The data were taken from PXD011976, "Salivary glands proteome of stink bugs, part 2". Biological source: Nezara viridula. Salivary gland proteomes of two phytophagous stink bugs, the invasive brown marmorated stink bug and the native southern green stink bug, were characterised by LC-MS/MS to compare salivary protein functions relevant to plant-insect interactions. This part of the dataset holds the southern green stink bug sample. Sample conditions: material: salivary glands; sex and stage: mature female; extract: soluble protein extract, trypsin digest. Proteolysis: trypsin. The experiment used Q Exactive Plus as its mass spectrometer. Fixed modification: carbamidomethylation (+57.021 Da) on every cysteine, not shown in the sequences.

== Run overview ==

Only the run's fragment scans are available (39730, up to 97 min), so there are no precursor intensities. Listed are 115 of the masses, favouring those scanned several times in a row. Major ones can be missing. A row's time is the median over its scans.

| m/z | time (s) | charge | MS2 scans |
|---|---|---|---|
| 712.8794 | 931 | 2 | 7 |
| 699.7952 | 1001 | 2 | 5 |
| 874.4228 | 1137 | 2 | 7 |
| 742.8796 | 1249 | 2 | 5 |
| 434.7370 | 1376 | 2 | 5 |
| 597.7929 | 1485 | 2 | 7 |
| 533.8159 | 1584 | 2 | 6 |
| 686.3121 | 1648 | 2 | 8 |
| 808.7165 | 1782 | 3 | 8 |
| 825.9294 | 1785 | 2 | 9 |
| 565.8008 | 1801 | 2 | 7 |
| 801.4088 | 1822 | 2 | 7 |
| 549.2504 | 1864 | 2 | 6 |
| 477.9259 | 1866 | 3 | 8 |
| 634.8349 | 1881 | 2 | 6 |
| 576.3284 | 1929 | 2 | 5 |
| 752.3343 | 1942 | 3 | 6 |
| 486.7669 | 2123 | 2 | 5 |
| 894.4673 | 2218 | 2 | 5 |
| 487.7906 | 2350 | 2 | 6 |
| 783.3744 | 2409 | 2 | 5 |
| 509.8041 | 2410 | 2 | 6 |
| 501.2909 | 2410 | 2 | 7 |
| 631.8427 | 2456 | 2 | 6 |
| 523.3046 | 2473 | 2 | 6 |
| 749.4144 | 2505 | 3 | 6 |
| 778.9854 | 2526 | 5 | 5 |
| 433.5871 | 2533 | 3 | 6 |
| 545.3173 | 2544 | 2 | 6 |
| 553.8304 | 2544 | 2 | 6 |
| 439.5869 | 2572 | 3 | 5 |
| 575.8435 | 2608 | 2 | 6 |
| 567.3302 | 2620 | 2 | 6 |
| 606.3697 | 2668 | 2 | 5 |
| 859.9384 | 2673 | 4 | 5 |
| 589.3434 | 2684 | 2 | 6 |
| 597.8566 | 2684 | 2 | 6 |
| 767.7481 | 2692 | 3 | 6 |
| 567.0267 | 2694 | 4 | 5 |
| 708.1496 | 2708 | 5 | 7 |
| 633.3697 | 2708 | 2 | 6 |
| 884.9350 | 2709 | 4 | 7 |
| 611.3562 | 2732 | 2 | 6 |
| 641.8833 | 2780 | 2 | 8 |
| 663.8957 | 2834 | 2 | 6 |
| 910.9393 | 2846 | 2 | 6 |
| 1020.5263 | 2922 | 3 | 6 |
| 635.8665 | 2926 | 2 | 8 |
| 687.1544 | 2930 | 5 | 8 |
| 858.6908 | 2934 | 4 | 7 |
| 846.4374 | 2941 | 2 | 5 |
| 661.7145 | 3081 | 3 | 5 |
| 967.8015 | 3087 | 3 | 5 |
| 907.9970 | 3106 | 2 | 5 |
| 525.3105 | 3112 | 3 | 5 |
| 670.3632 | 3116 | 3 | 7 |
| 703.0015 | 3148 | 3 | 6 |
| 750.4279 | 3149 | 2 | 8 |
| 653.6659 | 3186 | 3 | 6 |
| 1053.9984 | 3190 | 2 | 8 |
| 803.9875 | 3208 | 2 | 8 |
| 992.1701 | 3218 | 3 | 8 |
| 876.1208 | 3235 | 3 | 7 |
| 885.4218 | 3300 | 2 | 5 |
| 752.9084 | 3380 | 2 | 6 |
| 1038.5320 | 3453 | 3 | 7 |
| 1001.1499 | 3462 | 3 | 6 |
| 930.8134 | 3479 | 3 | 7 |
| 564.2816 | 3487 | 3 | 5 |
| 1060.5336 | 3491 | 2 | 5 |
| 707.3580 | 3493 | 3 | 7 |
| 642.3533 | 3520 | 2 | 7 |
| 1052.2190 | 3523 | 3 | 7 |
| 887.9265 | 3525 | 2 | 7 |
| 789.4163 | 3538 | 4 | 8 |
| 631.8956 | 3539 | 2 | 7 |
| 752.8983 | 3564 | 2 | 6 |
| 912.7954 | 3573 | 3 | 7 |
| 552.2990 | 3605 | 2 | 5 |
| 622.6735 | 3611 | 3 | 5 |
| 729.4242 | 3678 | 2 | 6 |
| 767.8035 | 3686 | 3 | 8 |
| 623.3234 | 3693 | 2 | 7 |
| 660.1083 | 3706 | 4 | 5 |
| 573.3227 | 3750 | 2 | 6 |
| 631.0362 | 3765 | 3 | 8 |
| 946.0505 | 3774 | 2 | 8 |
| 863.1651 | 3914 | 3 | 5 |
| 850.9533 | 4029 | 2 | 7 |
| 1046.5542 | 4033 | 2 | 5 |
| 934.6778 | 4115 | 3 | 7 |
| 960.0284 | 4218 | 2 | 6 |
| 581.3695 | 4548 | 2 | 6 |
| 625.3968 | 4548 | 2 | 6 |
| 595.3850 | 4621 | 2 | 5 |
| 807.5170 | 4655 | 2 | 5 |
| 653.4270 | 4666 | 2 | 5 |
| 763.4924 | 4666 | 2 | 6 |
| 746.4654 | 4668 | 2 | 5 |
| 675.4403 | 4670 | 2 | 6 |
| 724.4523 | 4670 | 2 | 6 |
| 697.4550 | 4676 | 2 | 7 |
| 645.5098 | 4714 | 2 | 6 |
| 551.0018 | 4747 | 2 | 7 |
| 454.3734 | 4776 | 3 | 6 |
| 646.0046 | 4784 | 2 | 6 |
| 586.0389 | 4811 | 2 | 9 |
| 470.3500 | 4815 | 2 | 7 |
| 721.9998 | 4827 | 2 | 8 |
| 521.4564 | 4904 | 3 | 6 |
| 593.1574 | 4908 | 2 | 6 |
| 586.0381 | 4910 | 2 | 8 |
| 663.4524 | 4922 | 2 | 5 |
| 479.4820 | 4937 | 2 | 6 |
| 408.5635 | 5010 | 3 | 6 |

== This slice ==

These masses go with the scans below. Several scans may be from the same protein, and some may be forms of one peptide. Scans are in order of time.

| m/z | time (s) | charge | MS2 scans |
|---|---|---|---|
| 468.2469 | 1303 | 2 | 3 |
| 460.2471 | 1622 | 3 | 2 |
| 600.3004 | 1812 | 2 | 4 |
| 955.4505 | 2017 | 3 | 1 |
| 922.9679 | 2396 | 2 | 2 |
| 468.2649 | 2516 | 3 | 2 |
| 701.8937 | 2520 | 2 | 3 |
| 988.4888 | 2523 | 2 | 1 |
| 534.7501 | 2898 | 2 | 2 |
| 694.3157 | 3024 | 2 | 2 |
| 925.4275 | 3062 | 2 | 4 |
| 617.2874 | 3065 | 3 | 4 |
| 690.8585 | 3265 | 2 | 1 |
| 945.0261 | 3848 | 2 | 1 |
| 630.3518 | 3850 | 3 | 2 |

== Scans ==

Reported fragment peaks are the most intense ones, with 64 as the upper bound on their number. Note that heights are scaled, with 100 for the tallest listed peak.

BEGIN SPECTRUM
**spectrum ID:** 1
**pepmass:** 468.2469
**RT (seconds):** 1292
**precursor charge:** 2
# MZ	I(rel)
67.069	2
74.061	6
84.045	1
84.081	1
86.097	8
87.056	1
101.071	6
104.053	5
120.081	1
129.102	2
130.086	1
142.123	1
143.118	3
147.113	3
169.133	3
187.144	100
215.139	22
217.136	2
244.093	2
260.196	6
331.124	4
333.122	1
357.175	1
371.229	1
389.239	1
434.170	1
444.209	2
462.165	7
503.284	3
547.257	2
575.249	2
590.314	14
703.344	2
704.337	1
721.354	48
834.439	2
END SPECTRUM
Suggested sequence: TLMSNELK [99%]
Annotation:
| m/z | ion |
|---|---|
| 74.061 | a1 |
| 84.045 | immonium E-H2O |
| 84.081 | immonium K-NH3 |
| 86.097 | immonium L/I |
| 87.056 | immonium N |
| 104.053 | immonium M |
| 129.102 | y1-H2O |
| 130.086 | y1-NH3 |
| 147.113 | y1 |
| 187.144 | a2 |
| 215.139 | b2 |
| 244.093 | int NE |
| 260.196 | y2 |
| 331.124 | int SNE |
| 333.122 | int MSN |
| 357.175 | int NEL |
| 371.229 | y3-H2O |
| 389.239 | y3 |
| 444.209 | int SNEL |
| 462.165 | int MSNE |
| 503.284 | y4 |
| 547.257 | b5 |
| 590.314 | y5 |
| 703.344 | y6-H2O |
| 721.354 | y6 |
| 834.439 | y7 |

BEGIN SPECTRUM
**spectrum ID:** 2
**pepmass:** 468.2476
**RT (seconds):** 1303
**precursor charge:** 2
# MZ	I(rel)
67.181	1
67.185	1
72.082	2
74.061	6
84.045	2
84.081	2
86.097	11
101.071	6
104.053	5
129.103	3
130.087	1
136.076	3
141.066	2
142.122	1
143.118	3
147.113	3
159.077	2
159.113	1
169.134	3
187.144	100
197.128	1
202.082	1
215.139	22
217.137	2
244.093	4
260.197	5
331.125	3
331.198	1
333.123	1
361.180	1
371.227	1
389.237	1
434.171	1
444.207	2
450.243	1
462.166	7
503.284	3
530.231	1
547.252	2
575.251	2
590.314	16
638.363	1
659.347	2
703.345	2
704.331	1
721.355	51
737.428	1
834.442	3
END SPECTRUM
Same precursor as scan 1 and at about the same time. Shared peaks include that scan's b5, y1, y2, y3, y4, y5, y6 and y7.
Suggested sequence: TLMSNELK [99%]
Annotation:
| m/z | ion |
|---|---|
| 74.061 | a1 |
| 84.045 | immonium E-H2O |
| 84.081 | immonium K-NH3 |
| 86.097 | immonium L/I |
| 104.053 | immonium M |
| 129.103 | y1-H2O |
| 130.087 | y1-NH3 |
| 147.113 | y1 |
| 187.144 | a2 |
| 197.128 | b2-H2O |
| 202.082 | int SN |
| 215.139 | b2 |
| 244.093 | int NE |
| 260.197 | y2 |
| 331.125 | int SNE |
| 333.123 | int MSN |
| 361.180 | y6++ |
| 371.227 | y3-H2O |
| 389.237 | y3 |
| 444.207 | int SNEL |
| 462.166 | int MSNE |
| 503.284 | y4 |
| 530.231 | b5-NH3 |
| 547.252 | b5 |
| 590.314 | y5 |
| 703.345 | y6-H2O |
| 704.331 | y6-NH3 |
| 721.355 | y6 |
| 834.442 | y7 |

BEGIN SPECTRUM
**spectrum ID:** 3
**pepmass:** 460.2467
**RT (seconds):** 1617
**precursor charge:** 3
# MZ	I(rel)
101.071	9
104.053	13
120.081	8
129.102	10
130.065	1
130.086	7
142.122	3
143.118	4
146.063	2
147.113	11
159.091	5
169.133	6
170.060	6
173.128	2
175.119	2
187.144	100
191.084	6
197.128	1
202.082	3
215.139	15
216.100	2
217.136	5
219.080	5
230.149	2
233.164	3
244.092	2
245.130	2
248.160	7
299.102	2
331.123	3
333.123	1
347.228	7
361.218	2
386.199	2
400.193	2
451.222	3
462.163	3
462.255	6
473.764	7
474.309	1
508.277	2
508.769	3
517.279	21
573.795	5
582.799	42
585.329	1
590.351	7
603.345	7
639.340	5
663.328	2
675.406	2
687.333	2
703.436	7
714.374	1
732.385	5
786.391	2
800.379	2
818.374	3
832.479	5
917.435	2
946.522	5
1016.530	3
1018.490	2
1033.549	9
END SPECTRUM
Against scan 2, this peptide measures about 443.24 Da heavier. The peaks in common include that scan's b2 and y1. Shifted by that mass, divided by the ion's charge: that scan's y2 to 703.436 (y6 here), y3 to 832.479 (y7 here), y4 to 946.522 (y8 here), y5 to 1033.549 (y9 here), y6++ to 582.799 (y10++ here).
Suggested sequence: TLMSNELKDVTK [99%]
Annotation:
| m/z | ion |
|---|---|
| 104.053 | immonium M |
| 129.102 | y1-H2O |
| 130.086 | y1-NH3 |
| 147.113 | y1 |
| 187.144 | a2 |
| 191.084 | int MS-CO |
| 197.128 | b2-H2O |
| 202.082 | int SN |
| 215.139 | b2 |
| 217.136 | int LM-CO |
| 219.080 | int MS |
| 230.149 | y2-H2O |
| 244.092 | int NE |
| 245.130 | int LM |
| 248.160 | y2 |
| 331.123 | int SNE |
| 333.123 | int MSN |
| 347.228 | y3 |
| 462.163 | int MSNE |
| 462.255 | y4 |
| 473.764 | y8++ |
| 508.277 | y9-H2O++ |
| 508.769 | y9-NH3++ |
| 517.279 | y9++ |
| 573.795 | y10-H2O++ |
| 582.799 | y10++ |
| 590.351 | y5 |
| 639.340 | y11++ |
| 703.436 | y6 |
| 832.479 | y7 |
| 946.522 | y8 |
| 1016.530 | y9-NH3 |
| 1033.549 | y9 |

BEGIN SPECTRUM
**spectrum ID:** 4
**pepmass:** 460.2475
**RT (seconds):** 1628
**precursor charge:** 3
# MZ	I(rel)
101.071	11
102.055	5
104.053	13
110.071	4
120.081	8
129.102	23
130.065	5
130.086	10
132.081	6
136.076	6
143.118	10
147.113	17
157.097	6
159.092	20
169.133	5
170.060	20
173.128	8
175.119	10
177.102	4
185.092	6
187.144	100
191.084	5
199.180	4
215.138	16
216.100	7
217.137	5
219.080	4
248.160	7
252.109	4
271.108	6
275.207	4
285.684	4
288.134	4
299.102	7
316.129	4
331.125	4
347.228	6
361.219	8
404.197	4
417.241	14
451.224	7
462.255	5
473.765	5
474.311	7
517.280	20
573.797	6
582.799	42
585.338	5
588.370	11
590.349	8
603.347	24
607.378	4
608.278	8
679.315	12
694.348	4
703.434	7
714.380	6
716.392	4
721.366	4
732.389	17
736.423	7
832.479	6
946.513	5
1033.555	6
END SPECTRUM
The same precursor as scan 3 and at about the same time. Recurring here: scan 3's y5, y6, y7, y8, y8++, y9, y9++ and y10++.
Suggested sequence: TLMSNELKDVTK [99%]
Annotation:
| m/z | ion |
|---|---|
| 102.055 | immonium E |
| 104.053 | immonium M |
| 129.102 | y1-H2O |
| 130.086 | y1-NH3 |
| 147.113 | y1 |
| 187.144 | a2 |
| 191.084 | int MS-CO |
| 215.138 | b2 |
| 219.080 | int MS |
| 248.160 | y2 |
| 331.125 | int SNE |
| 347.228 | y3 |
| 462.255 | y4 |
| 473.765 | y8++ |
| 517.280 | y9++ |
| 573.797 | y10-H2O++ |
| 582.799 | y10++ |
| 590.349 | y5 |
| 703.434 | y6 |
| 832.479 | y7 |
| 946.513 | y8 |
| 1033.555 | y9 |

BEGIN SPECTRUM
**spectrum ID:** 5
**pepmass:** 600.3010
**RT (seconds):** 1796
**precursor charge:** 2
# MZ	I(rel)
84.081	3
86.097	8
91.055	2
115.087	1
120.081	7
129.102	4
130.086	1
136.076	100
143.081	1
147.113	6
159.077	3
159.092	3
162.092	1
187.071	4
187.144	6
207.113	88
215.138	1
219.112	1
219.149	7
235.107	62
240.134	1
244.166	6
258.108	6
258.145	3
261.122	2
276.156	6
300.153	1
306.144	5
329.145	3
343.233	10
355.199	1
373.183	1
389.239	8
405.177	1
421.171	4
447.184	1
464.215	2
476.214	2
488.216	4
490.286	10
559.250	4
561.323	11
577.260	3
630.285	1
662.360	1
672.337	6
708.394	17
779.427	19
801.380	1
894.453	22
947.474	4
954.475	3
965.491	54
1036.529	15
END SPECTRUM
Suggested sequence: YAADAFATIEK [99%]
Annotation:
| m/z | ion |
|---|---|
| 84.081 | immonium K-NH3 |
| 86.097 | immonium L/I |
| 115.087 | int AA-CO |
| 120.081 | immonium F |
| 129.102 | y1-H2O |
| 130.086 | y1-NH3 |
| 136.076 | immonium Y |
| 143.081 | int AA |
| 147.113 | y1 |
| 159.077 | int AD-CO |
| 187.071 | int AD |
| 187.144 | int TI-CO |
| 207.113 | a2 |
| 215.138 | int TI |
| 219.112 | int AF |
| 235.107 | b2 |
| 258.108 | int AAD |
| 258.145 | y2-H2O |
| 276.156 | y2 |
| 306.144 | b3 |
| 329.145 | int AADA |
| 389.239 | y3 |
| 405.177 | int ADAF |
| 421.171 | b4 |
| 490.286 | y4 |
| 561.323 | y5 |
| 708.394 | y6 |
| 779.427 | y7 |
| 894.453 | y8 |
| 947.474 | y9-H2O |
| 965.491 | y9 |
| 1036.529 | y10 |

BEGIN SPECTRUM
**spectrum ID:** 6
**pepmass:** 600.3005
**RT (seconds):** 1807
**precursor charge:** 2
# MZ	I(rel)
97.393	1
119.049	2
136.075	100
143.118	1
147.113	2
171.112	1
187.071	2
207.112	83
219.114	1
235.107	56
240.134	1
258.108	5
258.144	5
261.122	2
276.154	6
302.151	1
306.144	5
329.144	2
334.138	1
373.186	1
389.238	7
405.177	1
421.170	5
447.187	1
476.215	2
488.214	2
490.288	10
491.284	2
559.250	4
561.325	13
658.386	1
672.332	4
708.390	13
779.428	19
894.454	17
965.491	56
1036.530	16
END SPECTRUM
Same precursor as scan 5 and at about the same time. Shared peaks include scan 5's y3, y4, y5, y6, y7, y8, y9 and y10.
Suggested sequence: YAADAFATIEK [99%]
Annotation:
| m/z | ion |
|---|---|
| 136.075 | immonium Y |
| 147.113 | y1 |
| 187.071 | int AD |
| 207.112 | a2 |
| 219.114 | int AF |
| 235.107 | b2 |
| 258.108 | int AAD |
| 258.144 | y2-H2O |
| 276.154 | y2 |
| 306.144 | b3 |
| 329.144 | int AADA |
| 334.138 | int DAF |
| 389.238 | y3 |
| 405.177 | int ADAF |
| 421.170 | b4 |
| 490.288 | y4 |
| 561.325 | y5 |
| 708.390 | y6 |
| 779.428 | y7 |
| 894.454 | y8 |
| 965.491 | y9 |
| 1036.530 | y10 |

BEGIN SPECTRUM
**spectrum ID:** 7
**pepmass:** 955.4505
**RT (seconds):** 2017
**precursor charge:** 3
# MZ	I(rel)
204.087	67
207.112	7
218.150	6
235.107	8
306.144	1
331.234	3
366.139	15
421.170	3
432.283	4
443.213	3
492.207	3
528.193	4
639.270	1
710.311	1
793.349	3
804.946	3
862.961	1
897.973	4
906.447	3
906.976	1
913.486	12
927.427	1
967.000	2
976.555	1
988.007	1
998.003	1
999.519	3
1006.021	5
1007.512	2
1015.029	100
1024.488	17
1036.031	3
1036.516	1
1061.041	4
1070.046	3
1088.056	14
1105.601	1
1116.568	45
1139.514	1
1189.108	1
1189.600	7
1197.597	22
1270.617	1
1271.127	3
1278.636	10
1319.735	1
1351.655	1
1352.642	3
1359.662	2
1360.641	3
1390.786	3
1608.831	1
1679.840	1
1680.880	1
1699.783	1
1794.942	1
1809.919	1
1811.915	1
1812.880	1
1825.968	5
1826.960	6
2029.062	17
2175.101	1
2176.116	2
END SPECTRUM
Suggested sequence: YAADAFATIEKN(HexNAc2Hex3Fuc1)VTIAK [90%]
Annotation:
| m/z | ion |
|---|---|
| 204.087 | HexNAc oxonium |
| 207.112 | a2 |
| 218.150 | y2 |
| 235.107 | b2 |
| 306.144 | b3 |
| 331.234 | y3 |
| 366.139 | HexHexNAc oxonium |
| 421.170 | b4 |
| 432.283 | y4 |
| 492.207 | b5 |
| 528.193 | Hex2HexNAc oxonium |
| 639.270 | b6 |
| 710.311 | b7 |
| 793.349 | b8-H2O |
| 906.447 | b9-H2O |
| 913.486 | Y0++ |
| 1015.029 | Y1++ |
| 1088.056 | Y1+Fuc++ |
| 1116.568 | Y2++ |
| 1189.600 | Y2+Fuc++ |
| 1197.597 | Y3++ |
| 1278.636 | Y4++ |
| 1359.662 | Y5++ |
| 1608.831 | b15 |
| 1679.840 | b16 |
| 1825.968 | Y0 |
| 1826.960 | Y0 13C |
| 2029.062 | Y1 |
| 2175.101 | Y1+Fuc |
| 2176.116 | Y1+Fuc 13C |

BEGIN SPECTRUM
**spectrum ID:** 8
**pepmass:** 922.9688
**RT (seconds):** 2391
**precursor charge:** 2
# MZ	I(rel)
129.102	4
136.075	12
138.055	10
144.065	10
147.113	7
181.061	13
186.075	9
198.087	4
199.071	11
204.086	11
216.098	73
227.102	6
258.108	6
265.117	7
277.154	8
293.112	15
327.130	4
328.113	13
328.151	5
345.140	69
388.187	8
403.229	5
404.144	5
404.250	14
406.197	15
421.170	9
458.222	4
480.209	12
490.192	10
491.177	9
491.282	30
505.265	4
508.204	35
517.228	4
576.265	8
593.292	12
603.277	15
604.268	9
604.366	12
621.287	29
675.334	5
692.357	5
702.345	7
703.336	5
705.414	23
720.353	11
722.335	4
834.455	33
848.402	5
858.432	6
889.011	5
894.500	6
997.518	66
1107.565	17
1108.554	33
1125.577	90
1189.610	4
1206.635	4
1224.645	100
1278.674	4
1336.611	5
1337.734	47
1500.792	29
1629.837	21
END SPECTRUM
Suggested sequence: SQEYLVQYETLSGSIK [99%]
Annotation:
| m/z | ion |
|---|---|
| 129.102 | y1-H2O |
| 136.075 | immonium Y |
| 147.113 | y1 |
| 198.087 | b2-H2O |
| 199.071 | b2-NH3 |
| 216.098 | b2 |
| 258.108 | int QE |
| 265.117 | int EY-CO |
| 277.154 | int YL |
| 293.112 | int EY |
| 327.130 | b3-H2O |
| 328.113 | b3-NH3 |
| 345.140 | b3 |
| 388.187 | int EYL-H2O |
| 404.250 | y4 |
| 406.197 | int EYL |
| 421.170 | int QEY |
| 480.209 | a4 |
| 490.192 | b4-H2O |
| 491.177 | b4-NH3 |
| 491.282 | y5 |
| 505.265 | int EYLV |
| 508.204 | b4 |
| 593.292 | a5 |
| 603.277 | b5-H2O |
| 604.366 | y6 |
| 621.287 | b5 |
| 692.357 | a6 |
| 702.345 | b6-H2O |
| 703.336 | b6-NH3 |
| 705.414 | y7 |
| 720.353 | b6 |
| 834.455 | y8 |
| 997.518 | y9 |
| 1107.565 | y10-H2O |
| 1108.554 | y10-NH3 |
| 1125.577 | y10 |
| 1206.635 | y11-H2O |
| 1224.645 | y11 |
| 1337.734 | y12 |
| 1500.792 | y13 |
| 1629.837 | y14 |

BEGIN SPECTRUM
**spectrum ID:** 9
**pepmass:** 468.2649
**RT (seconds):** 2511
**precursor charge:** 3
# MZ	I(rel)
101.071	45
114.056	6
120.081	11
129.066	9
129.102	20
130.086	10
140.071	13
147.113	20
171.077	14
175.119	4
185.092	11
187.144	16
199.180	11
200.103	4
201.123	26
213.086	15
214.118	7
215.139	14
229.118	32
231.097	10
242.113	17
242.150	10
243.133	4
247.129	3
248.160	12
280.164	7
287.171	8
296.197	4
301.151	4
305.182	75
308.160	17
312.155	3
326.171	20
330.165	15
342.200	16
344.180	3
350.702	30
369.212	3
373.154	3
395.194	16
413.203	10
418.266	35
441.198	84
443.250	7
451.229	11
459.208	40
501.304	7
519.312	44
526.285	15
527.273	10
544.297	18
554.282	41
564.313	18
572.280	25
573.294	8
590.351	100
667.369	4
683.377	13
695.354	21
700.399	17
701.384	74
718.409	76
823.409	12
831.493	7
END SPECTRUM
Suggested sequence: ETLDLIQATIGTK [99%]
Annotation:
| m/z | ion |
|---|---|
| 101.071 | immonium Q |
| 129.102 | y1-H2O |
| 130.086 | y1-NH3 |
| 147.113 | y1 |
| 187.144 | int TL-CO |
| 200.103 | int QA |
| 201.123 | y4-NH3++ |
| 213.086 | b2-H2O |
| 215.139 | int TL |
| 229.118 | int LD |
| 231.097 | b2 |
| 242.150 | int IQ |
| 248.160 | y2 |
| 287.171 | y3-H2O |
| 301.151 | int QAT |
| 305.182 | y3 |
| 312.155 | int TLD-H2O |
| 326.171 | b3-H2O |
| 330.165 | int TLD |
| 342.200 | int LDL |
| 344.180 | b3 |
| 350.702 | y7-H2O++ |
| 418.266 | y4 |
| 441.198 | b4-H2O |
| 443.250 | int TLDL |
| 459.208 | b4 |
| 501.304 | y5-H2O |
| 519.312 | y5 |
| 554.282 | b5-H2O |
| 590.351 | y6 |
| 667.369 | b6-H2O |
| 700.399 | y7-H2O |
| 701.384 | y7-NH3 |
| 718.409 | y7 |
| 831.493 | y8 |

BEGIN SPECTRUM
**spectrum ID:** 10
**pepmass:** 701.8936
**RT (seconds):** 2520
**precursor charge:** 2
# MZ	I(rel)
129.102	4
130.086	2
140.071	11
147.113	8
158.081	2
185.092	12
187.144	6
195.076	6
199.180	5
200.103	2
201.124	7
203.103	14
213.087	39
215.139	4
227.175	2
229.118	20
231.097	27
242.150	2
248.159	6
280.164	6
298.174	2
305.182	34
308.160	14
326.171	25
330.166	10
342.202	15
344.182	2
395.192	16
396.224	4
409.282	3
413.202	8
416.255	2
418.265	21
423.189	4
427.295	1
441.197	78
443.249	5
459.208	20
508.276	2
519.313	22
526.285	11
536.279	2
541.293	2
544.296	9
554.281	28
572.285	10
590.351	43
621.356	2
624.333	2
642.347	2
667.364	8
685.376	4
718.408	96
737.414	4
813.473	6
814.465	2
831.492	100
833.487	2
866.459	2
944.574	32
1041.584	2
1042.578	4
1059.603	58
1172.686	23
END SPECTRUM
The same neutral mass as scan 9, in a different charge state and at about the same time. Recurring here: scan 9's y1, y2, y3, y4, y5, y6, y7 and y8.
Suggested sequence: ETLDLIQATIGTK [99%]
Annotation:
| m/z | ion |
|---|---|
| 129.102 | y1-H2O |
| 130.086 | y1-NH3 |
| 147.113 | y1 |
| 187.144 | int TL-CO |
| 199.180 | int LI-CO |
| 200.103 | int QA |
| 201.124 | int LD-CO |
| 203.103 | a2 |
| 213.087 | b2-H2O |
| 215.139 | int TL |
| 227.175 | int LI |
| 229.118 | int LD |
| 231.097 | b2 |
| 242.150 | int IQ |
| 248.159 | y2 |
| 305.182 | y3 |
| 326.171 | b3-H2O |
| 330.166 | int TLD |
| 342.202 | int LDL |
| 344.182 | b3 |
| 418.265 | y4 |
| 441.197 | b4-H2O |
| 443.249 | int TLDL |
| 459.208 | b4 |
| 519.313 | y5 |
| 554.281 | b5-H2O |
| 590.351 | y6 |
| 667.364 | b6-H2O |
| 685.376 | b6 |
| 718.408 | y7 |
| 814.465 | y8-NH3 |
| 831.492 | y8 |
| 866.459 | b8-H2O |
| 944.574 | y9 |
| 1041.584 | y10-H2O |
| 1042.578 | y10-NH3 |
| 1059.603 | y10 |
| 1172.686 | y11 |

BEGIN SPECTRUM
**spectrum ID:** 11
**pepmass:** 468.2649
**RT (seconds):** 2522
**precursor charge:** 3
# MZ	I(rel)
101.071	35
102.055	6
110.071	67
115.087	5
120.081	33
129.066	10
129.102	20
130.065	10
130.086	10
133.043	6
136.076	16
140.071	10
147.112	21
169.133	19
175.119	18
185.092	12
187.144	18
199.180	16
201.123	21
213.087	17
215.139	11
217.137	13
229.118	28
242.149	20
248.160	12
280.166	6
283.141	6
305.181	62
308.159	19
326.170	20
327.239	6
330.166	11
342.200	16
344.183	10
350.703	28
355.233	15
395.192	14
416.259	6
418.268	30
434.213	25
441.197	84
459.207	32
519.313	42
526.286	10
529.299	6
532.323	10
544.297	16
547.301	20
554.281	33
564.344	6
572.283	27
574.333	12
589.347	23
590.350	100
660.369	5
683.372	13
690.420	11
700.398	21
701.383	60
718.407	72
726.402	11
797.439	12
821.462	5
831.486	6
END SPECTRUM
The same precursor as scan 9 and at about the same time. The peaks in common include scan 9's y1, y2, y3, y4, y5, y6, y7 and y8.
Suggested sequence: ETLDLIQATIGTK [99%]
Annotation:
| m/z | ion |
|---|---|
| 101.071 | immonium Q |
| 102.055 | a1 |
| 129.102 | y1-H2O |
| 130.086 | y1-NH3 |
| 147.112 | y1 |
| 187.144 | int TL-CO |
| 201.123 | y4-NH3++ |
| 213.087 | b2-H2O |
| 215.139 | int TL |
| 229.118 | int LD |
| 242.149 | int IQ |
| 248.160 | y2 |
| 305.181 | y3 |
| 326.170 | b3-H2O |
| 330.166 | int TLD |
| 342.200 | int LDL |
| 344.183 | b3 |
| 350.703 | y7-H2O++ |
| 355.233 | int LIQ |
| 418.268 | y4 |
| 441.197 | b4-H2O |
| 459.207 | b4 |
| 519.313 | y5 |
| 554.281 | b5-H2O |
| 590.350 | y6 |
| 700.398 | y7-H2O |
| 701.383 | y7-NH3 |
| 718.407 | y7 |
| 831.486 | y8 |

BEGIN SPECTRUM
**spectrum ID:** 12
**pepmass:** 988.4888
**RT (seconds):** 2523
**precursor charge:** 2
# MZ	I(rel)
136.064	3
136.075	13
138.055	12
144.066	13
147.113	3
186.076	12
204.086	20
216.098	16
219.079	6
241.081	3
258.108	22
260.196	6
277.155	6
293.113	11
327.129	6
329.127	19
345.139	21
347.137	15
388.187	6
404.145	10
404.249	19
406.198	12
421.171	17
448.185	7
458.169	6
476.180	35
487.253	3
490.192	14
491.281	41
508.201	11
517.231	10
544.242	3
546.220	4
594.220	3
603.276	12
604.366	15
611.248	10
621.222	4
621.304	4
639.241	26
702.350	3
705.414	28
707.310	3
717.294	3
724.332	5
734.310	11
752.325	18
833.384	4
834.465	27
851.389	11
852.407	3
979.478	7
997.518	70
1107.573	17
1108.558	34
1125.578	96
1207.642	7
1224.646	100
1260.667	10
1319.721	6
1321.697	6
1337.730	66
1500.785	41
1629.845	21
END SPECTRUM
Against scan 8, the neutral mass is about 131.04 Da heavier. Recurring here: scan 8's y6, y7, y9, y10, y11, y12, y13 and y14. Moved by the same mass: that scan's b2 to 347.137 (b3 here), b3 to 476.180 (b4 here), b4 to 639.241 (b5 here), b5 to 752.325 (b6 here), b6 to 851.389 (b7 here).
Suggested sequence: MSQEYLVQYETLSGSIK [99%]
Annotation:
| m/z | ion |
|---|---|
| 136.075 | immonium Y |
| 147.113 | y1 |
| 216.098 | int SQ |
| 219.079 | b2 |
| 258.108 | int QE |
| 260.196 | y2 |
| 277.155 | int YL |
| 293.113 | int EY |
| 327.129 | int SQE-H2O |
| 329.127 | b3-H2O |
| 345.139 | int SQE |
| 347.137 | b3 |
| 388.187 | int EYL-H2O |
| 404.249 | y4 |
| 406.198 | int EYL |
| 421.171 | int QEY |
| 448.185 | a4 |
| 458.169 | b4-H2O |
| 476.180 | b4 |
| 491.281 | y5 |
| 508.201 | int SQEY |
| 604.366 | y6 |
| 611.248 | a5 |
| 639.241 | b5 |
| 705.414 | y7 |
| 724.332 | a6 |
| 734.310 | b6-H2O |
| 752.325 | b6 |
| 833.384 | b7-H2O |
| 851.389 | b7 |
| 979.478 | prec-H2O++ |
| 997.518 | y9 |
| 1107.573 | y10-H2O |
| 1108.558 | y10-NH3 |
| 1125.578 | y10 |
| 1224.646 | y11 |
| 1319.721 | y12-H2O |
| 1337.730 | y12 |
| 1500.785 | y13 |
| 1629.845 | y14 |

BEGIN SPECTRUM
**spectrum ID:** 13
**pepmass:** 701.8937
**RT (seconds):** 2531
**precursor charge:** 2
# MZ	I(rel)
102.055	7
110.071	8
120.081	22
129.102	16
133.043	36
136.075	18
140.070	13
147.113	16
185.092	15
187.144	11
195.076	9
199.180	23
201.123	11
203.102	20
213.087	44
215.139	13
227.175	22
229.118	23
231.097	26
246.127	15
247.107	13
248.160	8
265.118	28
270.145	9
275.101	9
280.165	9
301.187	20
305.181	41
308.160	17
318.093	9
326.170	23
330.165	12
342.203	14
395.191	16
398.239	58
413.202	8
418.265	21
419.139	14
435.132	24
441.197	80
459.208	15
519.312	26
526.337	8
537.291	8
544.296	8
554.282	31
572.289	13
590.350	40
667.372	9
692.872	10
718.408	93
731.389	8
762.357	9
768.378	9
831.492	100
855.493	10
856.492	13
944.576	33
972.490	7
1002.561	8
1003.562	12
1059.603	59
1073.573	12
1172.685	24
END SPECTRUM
Same neutral mass as scan 9, at another charge and at about the same time. Recurring here: scan 9's y1, y2, y3, y4, y5, y6, y7 and y8.
Suggested sequence: ETLDLIQATIGTK [99%]
Annotation:
| m/z | ion |
|---|---|
| 102.055 | a1 |
| 129.102 | y1-H2O |
| 147.113 | y1 |
| 187.144 | int TL-CO |
| 199.180 | int LI-CO |
| 201.123 | int LD-CO |
| 203.102 | a2 |
| 213.087 | b2-H2O |
| 215.139 | int TL |
| 227.175 | int LI |
| 229.118 | int LD |
| 231.097 | b2 |
| 248.160 | y2 |
| 305.181 | y3 |
| 326.170 | b3-H2O |
| 330.165 | int TLD |
| 342.203 | int LDL |
| 418.265 | y4 |
| 441.197 | b4-H2O |
| 459.208 | b4 |
| 519.312 | y5 |
| 544.296 | a5 |
| 554.282 | b5-H2O |
| 572.289 | b5 |
| 590.350 | y6 |
| 718.408 | y7 |
| 831.492 | y8 |
| 944.576 | y9 |
| 1059.603 | y10 |
| 1172.685 | y11 |
Probable co-eluting peptide: EYCITSDDIFSLEKPPGK (3+), giving y3 301.187, y4 398.239, y5 526.337, y8 855.493, y9 1002.561

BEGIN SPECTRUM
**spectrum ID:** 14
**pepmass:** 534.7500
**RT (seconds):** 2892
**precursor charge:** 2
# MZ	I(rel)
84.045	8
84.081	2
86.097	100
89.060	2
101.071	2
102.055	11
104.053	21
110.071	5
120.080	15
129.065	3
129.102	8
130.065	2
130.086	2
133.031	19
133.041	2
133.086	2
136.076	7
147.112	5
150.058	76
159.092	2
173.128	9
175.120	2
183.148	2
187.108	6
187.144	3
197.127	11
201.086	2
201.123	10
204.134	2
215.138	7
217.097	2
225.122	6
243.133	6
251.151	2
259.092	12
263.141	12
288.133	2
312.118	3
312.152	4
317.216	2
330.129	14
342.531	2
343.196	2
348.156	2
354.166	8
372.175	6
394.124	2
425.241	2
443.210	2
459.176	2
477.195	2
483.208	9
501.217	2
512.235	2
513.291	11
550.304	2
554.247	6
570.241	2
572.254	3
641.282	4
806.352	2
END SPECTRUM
Suggested sequence: EIEEAFSLM [99%]
Annotation:
| m/z | ion |
|---|---|
| 84.045 | immonium E-H2O |
| 86.097 | immonium L/I |
| 102.055 | a1 |
| 104.053 | immonium M |
| 120.080 | immonium F |
| 150.058 | y1 |
| 173.128 | int SL-CO |
| 201.086 | int EA |
| 201.123 | int SL |
| 215.138 | a2 |
| 225.122 | b2-H2O |
| 243.133 | b2 |
| 259.092 | int EE |
| 263.141 | y2 |
| 312.118 | int EEA-H2O |
| 330.129 | int EEA |
| 348.156 | int EAF |
| 354.166 | b3-H2O |
| 372.175 | b3 |
| 443.210 | int IEEA |
| 477.195 | int EEAF |
| 483.208 | b4-H2O |
| 501.217 | b4 |
| 554.247 | b5-H2O |
| 572.254 | b5 |
| 806.352 | b7 |

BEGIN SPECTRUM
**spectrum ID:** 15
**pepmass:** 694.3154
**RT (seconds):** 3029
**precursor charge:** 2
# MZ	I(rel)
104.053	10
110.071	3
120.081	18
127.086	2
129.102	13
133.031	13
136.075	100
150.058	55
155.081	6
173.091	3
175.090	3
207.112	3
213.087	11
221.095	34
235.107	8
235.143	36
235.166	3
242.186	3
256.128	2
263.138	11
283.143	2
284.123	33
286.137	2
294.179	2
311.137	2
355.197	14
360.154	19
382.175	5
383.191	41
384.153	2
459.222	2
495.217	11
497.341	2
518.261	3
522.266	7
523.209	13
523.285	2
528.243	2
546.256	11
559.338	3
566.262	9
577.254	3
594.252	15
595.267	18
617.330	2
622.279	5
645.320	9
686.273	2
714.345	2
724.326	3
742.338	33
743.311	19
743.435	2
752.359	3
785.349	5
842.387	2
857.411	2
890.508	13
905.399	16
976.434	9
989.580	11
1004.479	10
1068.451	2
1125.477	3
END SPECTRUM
Suggested sequence: YVPGEVPDFYAM [99%]
Annotation:
| m/z | ion |
|---|---|
| 104.053 | immonium M |
| 120.081 | immonium F |
| 127.086 | int PG-CO |
| 136.075 | immonium Y |
| 150.058 | y1 |
| 155.081 | int PG |
| 207.112 | int YA-CO |
| 213.087 | int PD |
| 221.095 | y2 |
| 235.107 | int YA |
| 235.143 | a2 |
| 263.138 | b2 |
| 283.143 | int FY-CO |
| 284.123 | int PGE |
| 286.137 | int GEV |
| 311.137 | int FY |
| 360.154 | int PDF |
| 382.175 | int FYA |
| 383.191 | int VPGE |
| 384.153 | y3 |
| 459.222 | int VPDF |
| 518.261 | a5 |
| 528.243 | b5-H2O |
| 546.256 | b5 |
| 594.252 | int PDFYA |
| 595.267 | int PGEVPD |
| 617.330 | a6 |
| 645.320 | b6 |
| 743.311 | y6 |
| 842.387 | y7 |
| 857.411 | b8 |
| 1004.479 | b9 |
| 1125.477 | y10 |

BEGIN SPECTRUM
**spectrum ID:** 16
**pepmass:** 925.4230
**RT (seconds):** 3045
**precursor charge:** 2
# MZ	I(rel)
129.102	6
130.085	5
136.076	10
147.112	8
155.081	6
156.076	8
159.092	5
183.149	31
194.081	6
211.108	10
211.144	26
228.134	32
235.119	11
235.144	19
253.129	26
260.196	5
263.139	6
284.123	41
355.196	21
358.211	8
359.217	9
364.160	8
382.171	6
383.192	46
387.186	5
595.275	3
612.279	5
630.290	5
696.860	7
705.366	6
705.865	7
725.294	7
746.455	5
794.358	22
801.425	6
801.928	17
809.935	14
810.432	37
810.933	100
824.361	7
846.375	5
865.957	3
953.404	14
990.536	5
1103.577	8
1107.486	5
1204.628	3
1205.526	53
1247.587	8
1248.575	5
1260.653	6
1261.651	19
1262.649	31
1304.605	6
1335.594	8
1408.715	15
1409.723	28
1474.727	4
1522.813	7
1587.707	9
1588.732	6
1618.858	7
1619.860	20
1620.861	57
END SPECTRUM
Relative to scan 15, the neutral mass is about 462.22 Da heavier. Shared peaks include that scan's b2. Moved by the same mass: scan 15's y1 to 612.279 (y5 here), y3 to 846.375 (y7 here), y6 to 1205.526 (y10 here), y7 to 1304.605 (y11 here), y10 to 1587.707 (y14 here).
Suggested sequence: YVPGEVPDFYAMVEPH [99%]
Annotation:
| m/z | ion |
|---|---|
| 136.076 | immonium Y |
| 156.076 | y1 |
| 235.119 | y2-H2O |
| 235.144 | a2 |
| 253.129 | y2 |
| 263.139 | b2 |
| 364.160 | y3-H2O |
| 382.171 | y3 |
| 612.279 | y5 |
| 794.358 | y14++ |
| 846.375 | y7 |
| 1205.526 | y10 |
| 1304.605 | y11 |
| 1587.707 | y14 |

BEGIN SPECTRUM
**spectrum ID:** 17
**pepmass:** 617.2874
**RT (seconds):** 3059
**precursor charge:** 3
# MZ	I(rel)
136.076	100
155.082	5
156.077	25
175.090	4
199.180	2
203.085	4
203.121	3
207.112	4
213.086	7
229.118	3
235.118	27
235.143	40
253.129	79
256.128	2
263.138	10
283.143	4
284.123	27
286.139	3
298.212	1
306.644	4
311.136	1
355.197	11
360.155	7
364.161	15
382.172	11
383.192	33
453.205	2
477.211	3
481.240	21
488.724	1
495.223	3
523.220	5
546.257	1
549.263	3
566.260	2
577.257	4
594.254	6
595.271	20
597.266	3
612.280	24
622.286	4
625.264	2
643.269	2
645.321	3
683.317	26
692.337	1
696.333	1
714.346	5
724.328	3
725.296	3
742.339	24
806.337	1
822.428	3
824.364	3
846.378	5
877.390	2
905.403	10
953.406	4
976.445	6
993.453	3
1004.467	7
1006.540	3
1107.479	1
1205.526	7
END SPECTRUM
The same neutral mass as scan 16, at another charge and at about the same time. Recurring here: that scan's b2, y1, y2, y3, y5, y7 and y10.
Suggested sequence: YVPGEVPDFYAMVEPH [99%]
Annotation:
| m/z | ion |
|---|---|
| 136.076 | immonium Y |
| 155.082 | int PG |
| 156.077 | y1 |
| 175.090 | int AM-CO |
| 203.085 | int AM |
| 213.086 | int PD |
| 229.118 | int EV |
| 235.118 | y2-H2O |
| 235.143 | a2 |
| 253.129 | y2 |
| 263.138 | b2 |
| 283.143 | int FY-CO |
| 284.123 | int PGE |
| 286.139 | int GEV |
| 306.644 | y5++ |
| 311.136 | int FY |
| 360.155 | int PDF |
| 364.161 | y3-H2O |
| 382.172 | y3 |
| 383.192 | int VPGE |
| 481.240 | y4 |
| 523.220 | int PDFY |
| 546.257 | b5 |
| 594.254 | int PDFYA |
| 595.271 | int PGEVPD |
| 612.280 | y5 |
| 645.321 | b6 |
| 683.317 | y6 |
| 725.296 | int PDFYAM |
| 846.378 | y7 |
| 993.453 | y8 |
| 1004.467 | b9 |
| 1205.526 | y10 |

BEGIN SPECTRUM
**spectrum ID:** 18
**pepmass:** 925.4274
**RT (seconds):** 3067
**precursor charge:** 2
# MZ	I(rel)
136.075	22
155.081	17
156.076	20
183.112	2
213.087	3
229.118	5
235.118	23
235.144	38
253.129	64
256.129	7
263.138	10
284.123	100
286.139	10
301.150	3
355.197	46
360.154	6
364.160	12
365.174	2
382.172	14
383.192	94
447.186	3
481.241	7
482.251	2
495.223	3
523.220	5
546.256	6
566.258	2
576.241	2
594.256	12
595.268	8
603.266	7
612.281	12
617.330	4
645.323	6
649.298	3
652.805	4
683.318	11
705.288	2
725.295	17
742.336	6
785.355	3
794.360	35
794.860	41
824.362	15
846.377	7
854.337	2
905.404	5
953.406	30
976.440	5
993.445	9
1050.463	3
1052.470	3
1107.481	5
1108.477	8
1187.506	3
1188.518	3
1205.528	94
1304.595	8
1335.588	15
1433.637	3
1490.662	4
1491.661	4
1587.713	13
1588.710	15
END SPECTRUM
Same neutral mass as scan 17, at another charge and at about the same time. The peaks in common include scan 17's y2, y3, y4, y5, y6, y7, y8 and y10.
Suggested sequence: YVPGEVPDFYAMVEPH [99%]
Annotation:
| m/z | ion |
|---|---|
| 136.075 | immonium Y |
| 155.081 | int PG |
| 156.076 | y1 |
| 213.087 | int PD |
| 229.118 | int EV |
| 235.118 | y2-H2O |
| 235.144 | a2 |
| 253.129 | y2 |
| 263.138 | b2 |
| 284.123 | int PGE |
| 286.139 | int GEV |
| 360.154 | int PDF |
| 364.160 | y3-H2O |
| 382.172 | y3 |
| 383.192 | int VPGE |
| 481.241 | y4 |
| 523.220 | int PDFY |
| 546.256 | b5 |
| 594.256 | int PDFYA |
| 595.268 | int PGEVPD |
| 603.266 | y10++ |
| 612.281 | y5 |
| 617.330 | a6 |
| 645.323 | b6 |
| 652.805 | y11++ |
| 683.318 | y6 |
| 725.295 | int PDFYAM |
| 785.355 | y14-H2O++ |
| 794.360 | y14++ |
| 794.860 | y14++ 13C |
| 846.377 | y7 |
| 993.445 | y8 |
| 1108.477 | y9 |
| 1205.528 | y10 |
| 1304.595 | y11 |
| 1433.637 | y12 |
| 1490.662 | y13 |
| 1491.661 | y13 13C |
| 1587.713 | y14 |
| 1588.710 | y14 13C |

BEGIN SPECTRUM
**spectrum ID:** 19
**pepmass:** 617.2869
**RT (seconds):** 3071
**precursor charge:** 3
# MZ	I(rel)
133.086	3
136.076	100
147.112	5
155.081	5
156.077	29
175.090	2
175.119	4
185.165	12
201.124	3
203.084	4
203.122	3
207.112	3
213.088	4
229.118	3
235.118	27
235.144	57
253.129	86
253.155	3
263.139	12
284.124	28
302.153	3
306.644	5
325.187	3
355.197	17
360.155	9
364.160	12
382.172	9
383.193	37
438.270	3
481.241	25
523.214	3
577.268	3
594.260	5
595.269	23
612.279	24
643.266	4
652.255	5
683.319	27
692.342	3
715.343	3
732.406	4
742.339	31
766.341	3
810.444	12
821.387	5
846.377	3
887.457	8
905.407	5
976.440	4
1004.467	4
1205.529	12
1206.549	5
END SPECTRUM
The same neutral mass as scan 18, at another charge and at about the same time. Recurring here: that scan's y1, y2, y3, y4, y5, y6, y7 and y10.
Suggested sequence: YVPGEVPDFYAMVEPH [99%]
Annotation:
| m/z | ion |
|---|---|
| 136.076 | immonium Y |
| 155.081 | int PG |
| 156.077 | y1 |
| 175.090 | int AM-CO |
| 201.124 | int EV-CO |
| 203.084 | int AM |
| 213.088 | int PD |
| 229.118 | int EV |
| 235.118 | y2-H2O |
| 235.144 | a2 |
| 253.129 | y2 |
| 263.139 | b2 |
| 284.124 | int PGE |
| 302.153 | int AMV |
| 306.644 | y5++ |
| 360.155 | int PDF |
| 364.160 | y3-H2O |
| 382.172 | y3 |
| 383.193 | int VPGE |
| 481.241 | y4 |
| 595.269 | int PGEVPD |
| 612.279 | y5 |
| 683.319 | y6 |
| 846.377 | y7 |
| 1004.467 | b9 |
| 1205.529 | y10 |

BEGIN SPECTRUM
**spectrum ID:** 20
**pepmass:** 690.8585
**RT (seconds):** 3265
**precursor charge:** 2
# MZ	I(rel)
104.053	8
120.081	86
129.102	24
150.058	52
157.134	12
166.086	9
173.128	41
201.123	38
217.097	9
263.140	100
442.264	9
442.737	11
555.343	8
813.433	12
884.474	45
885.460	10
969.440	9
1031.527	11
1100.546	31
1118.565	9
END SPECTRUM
Relative to scan 14, the neutral mass is about 312.22 Da heavier. The peaks in common include scan 14's y1 and y2. Moved by the same mass: scan 14's b2 to 555.343 (b5 here), b4 to 813.433 (b7 here), b5 to 884.474 (b8 here), b7 to 1118.565 (b10 here).
Suggested sequence: ALKEIEEAFSLM [99%]
Annotation:
| m/z | ion |
|---|---|
| 104.053 | immonium M |
| 120.081 | immonium F |
| 150.058 | y1 |
| 157.134 | a2 |
| 173.128 | int SL-CO |
| 201.123 | int SL |
| 263.140 | y2 |
| 442.264 | b4 |
| 442.737 | b8++ |
| 555.343 | b5 |
| 813.433 | b7 |
| 884.474 | b8 |
| 1031.527 | b9 |
| 1100.546 | b10-H2O |
| 1118.565 | b10 |

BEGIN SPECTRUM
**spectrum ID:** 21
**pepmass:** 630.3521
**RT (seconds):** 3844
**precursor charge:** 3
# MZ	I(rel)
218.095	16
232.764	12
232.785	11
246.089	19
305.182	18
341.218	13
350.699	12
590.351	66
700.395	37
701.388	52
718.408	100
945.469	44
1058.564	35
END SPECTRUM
Relative to scan 9, this peptide measures about 486.26 Da heavier. The peaks in common include scan 9's y3, y6 and y7. Moved by the same mass: that scan's b4 to 945.469 (b8 here).
Suggested sequence: NMIKETLDLIQATIGTK [90%]
Annotation:
| m/z | ion |
|---|---|
| 218.095 | a2 |
| 246.089 | b2 |
| 305.182 | y3 |
| 350.699 | y7-H2O++ |
| 590.351 | y6 |
| 700.395 | y7-H2O |
| 701.388 | y7-NH3 |
| 718.408 | y7 |
| 945.469 | b8 |

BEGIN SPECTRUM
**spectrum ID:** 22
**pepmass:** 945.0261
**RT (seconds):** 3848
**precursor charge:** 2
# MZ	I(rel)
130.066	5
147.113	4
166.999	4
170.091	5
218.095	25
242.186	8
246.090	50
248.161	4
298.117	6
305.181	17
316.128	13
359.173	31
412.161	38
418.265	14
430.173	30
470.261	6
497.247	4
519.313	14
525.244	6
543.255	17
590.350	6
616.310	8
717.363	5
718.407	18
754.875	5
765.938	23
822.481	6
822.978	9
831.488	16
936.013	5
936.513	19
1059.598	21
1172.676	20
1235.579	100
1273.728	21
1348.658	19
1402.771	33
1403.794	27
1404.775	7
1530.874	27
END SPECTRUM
Same neutral mass as scan 21, in a different charge state and at about the same time. Shared peaks include scan 21's b2, y3, y6 and y7.
Suggested sequence: NMIKETLDLIQATIGTK [99%]
Annotation:
| m/z | ion |
|---|---|
| 147.113 | y1 |
| 218.095 | a2 |
| 242.186 | int IK |
| 246.090 | b2 |
| 248.161 | y2 |
| 305.181 | y3 |
| 359.173 | b3 |
| 418.265 | y4 |
| 470.261 | int DLIQ |
| 519.313 | y5 |
| 590.350 | y6 |
| 616.310 | b5 |
| 717.363 | b6 |
| 718.407 | y7 |
| 765.938 | y14++ |
| 822.481 | y15++ |
| 822.978 | y15++ 13C |
| 831.488 | y8 |
| 936.013 | prec-H2O++ |
| 936.513 | prec-NH3++ |
| 1059.598 | y10 |
| 1172.676 | y11 |
| 1273.728 | y12 |
| 1402.771 | y13 |
| 1530.874 | y14 |
Probable co-eluting peptide: EWNLLPMEEIFMNPK (2+), giving b2 316.128, b3 430.173, b4 543.255, y10 1235.579, y11 1348.658

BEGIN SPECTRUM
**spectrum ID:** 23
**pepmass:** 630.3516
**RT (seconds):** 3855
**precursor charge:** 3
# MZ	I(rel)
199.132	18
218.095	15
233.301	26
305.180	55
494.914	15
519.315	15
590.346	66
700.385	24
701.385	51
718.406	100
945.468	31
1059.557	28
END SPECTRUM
Same precursor as scan 21 and at about the same time. Recurring here: scan 21's b8, y3, y6 and y7.
Suggested sequence: NMIKETLDLIQATIGTK [90%]
Annotation:
| m/z | ion |
|---|---|
| 218.095 | a2 |
| 305.180 | y3 |
| 519.315 | y5 |
| 590.346 | y6 |
| 701.385 | y7-NH3 |
| 718.406 | y7 |
| 945.468 | b8 |

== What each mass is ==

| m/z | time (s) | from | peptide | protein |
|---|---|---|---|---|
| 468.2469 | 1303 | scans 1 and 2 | TLMSNELK | Neuropeptide (A0A9P0HVU8) |
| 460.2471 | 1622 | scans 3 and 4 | TLMSNELKDVTK | Neuropeptide (A0A9P0HVU8) |
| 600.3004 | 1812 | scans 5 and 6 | YAADAFATIEK | Neuropeptide (A0A9P0HVU8) |
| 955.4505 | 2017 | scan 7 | YAADAFATIEKN(HexNAc2Hex3Fuc1)VTIAK | Neuropeptide (A0A9P0HVU8) |
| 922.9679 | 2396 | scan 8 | SQEYLVQYETLSGSIK | Neuropeptide (A0A9P0HVU8) |
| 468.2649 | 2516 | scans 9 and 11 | ETLDLIQATIGTK | Neuropeptide (A0A9P0HVU8) |
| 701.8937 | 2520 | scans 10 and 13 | ETLDLIQATIGTK | Neuropeptide (A0A9P0HVU8) |
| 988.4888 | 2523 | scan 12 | MSQEYLVQYETLSGSIK | Neuropeptide (A0A9P0HVU8) |
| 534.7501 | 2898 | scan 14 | EIEEAFSLM | Neuropeptide (A0A9P0HVU8) |
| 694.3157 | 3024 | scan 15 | YVPGEVPDFYAM | Neuropeptide (A0A9P0HVU8) |
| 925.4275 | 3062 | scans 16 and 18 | YVPGEVPDFYAMVEPH | Neuropeptide (A0A9P0HVU8) |
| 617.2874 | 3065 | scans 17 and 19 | YVPGEVPDFYAMVEPH | Neuropeptide (A0A9P0HVU8) |
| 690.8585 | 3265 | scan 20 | ALKEIEEAFSLM | Neuropeptide (A0A9P0HVU8) |
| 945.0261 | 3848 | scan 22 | NMIKETLDLIQATIGTK | Neuropeptide (A0A9P0HVU8) |
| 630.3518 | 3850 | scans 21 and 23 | NMIKETLDLIQATIGTK | Neuropeptide (A0A9P0HVU8) |

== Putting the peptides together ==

- Scans 1, 2, 3, 4, 5, 6, 7, 8, 9, 10, 11, 12, 13, 14, 15, 16, 17, 18, 19, 20, 21, 22 and 23: 12 peptides of Neuropeptide (NEZAVI_LOCUS15863, A0A9P0HVU8). These scans cover residues 20-35, 53-98 and 104-131 of its 310 residues.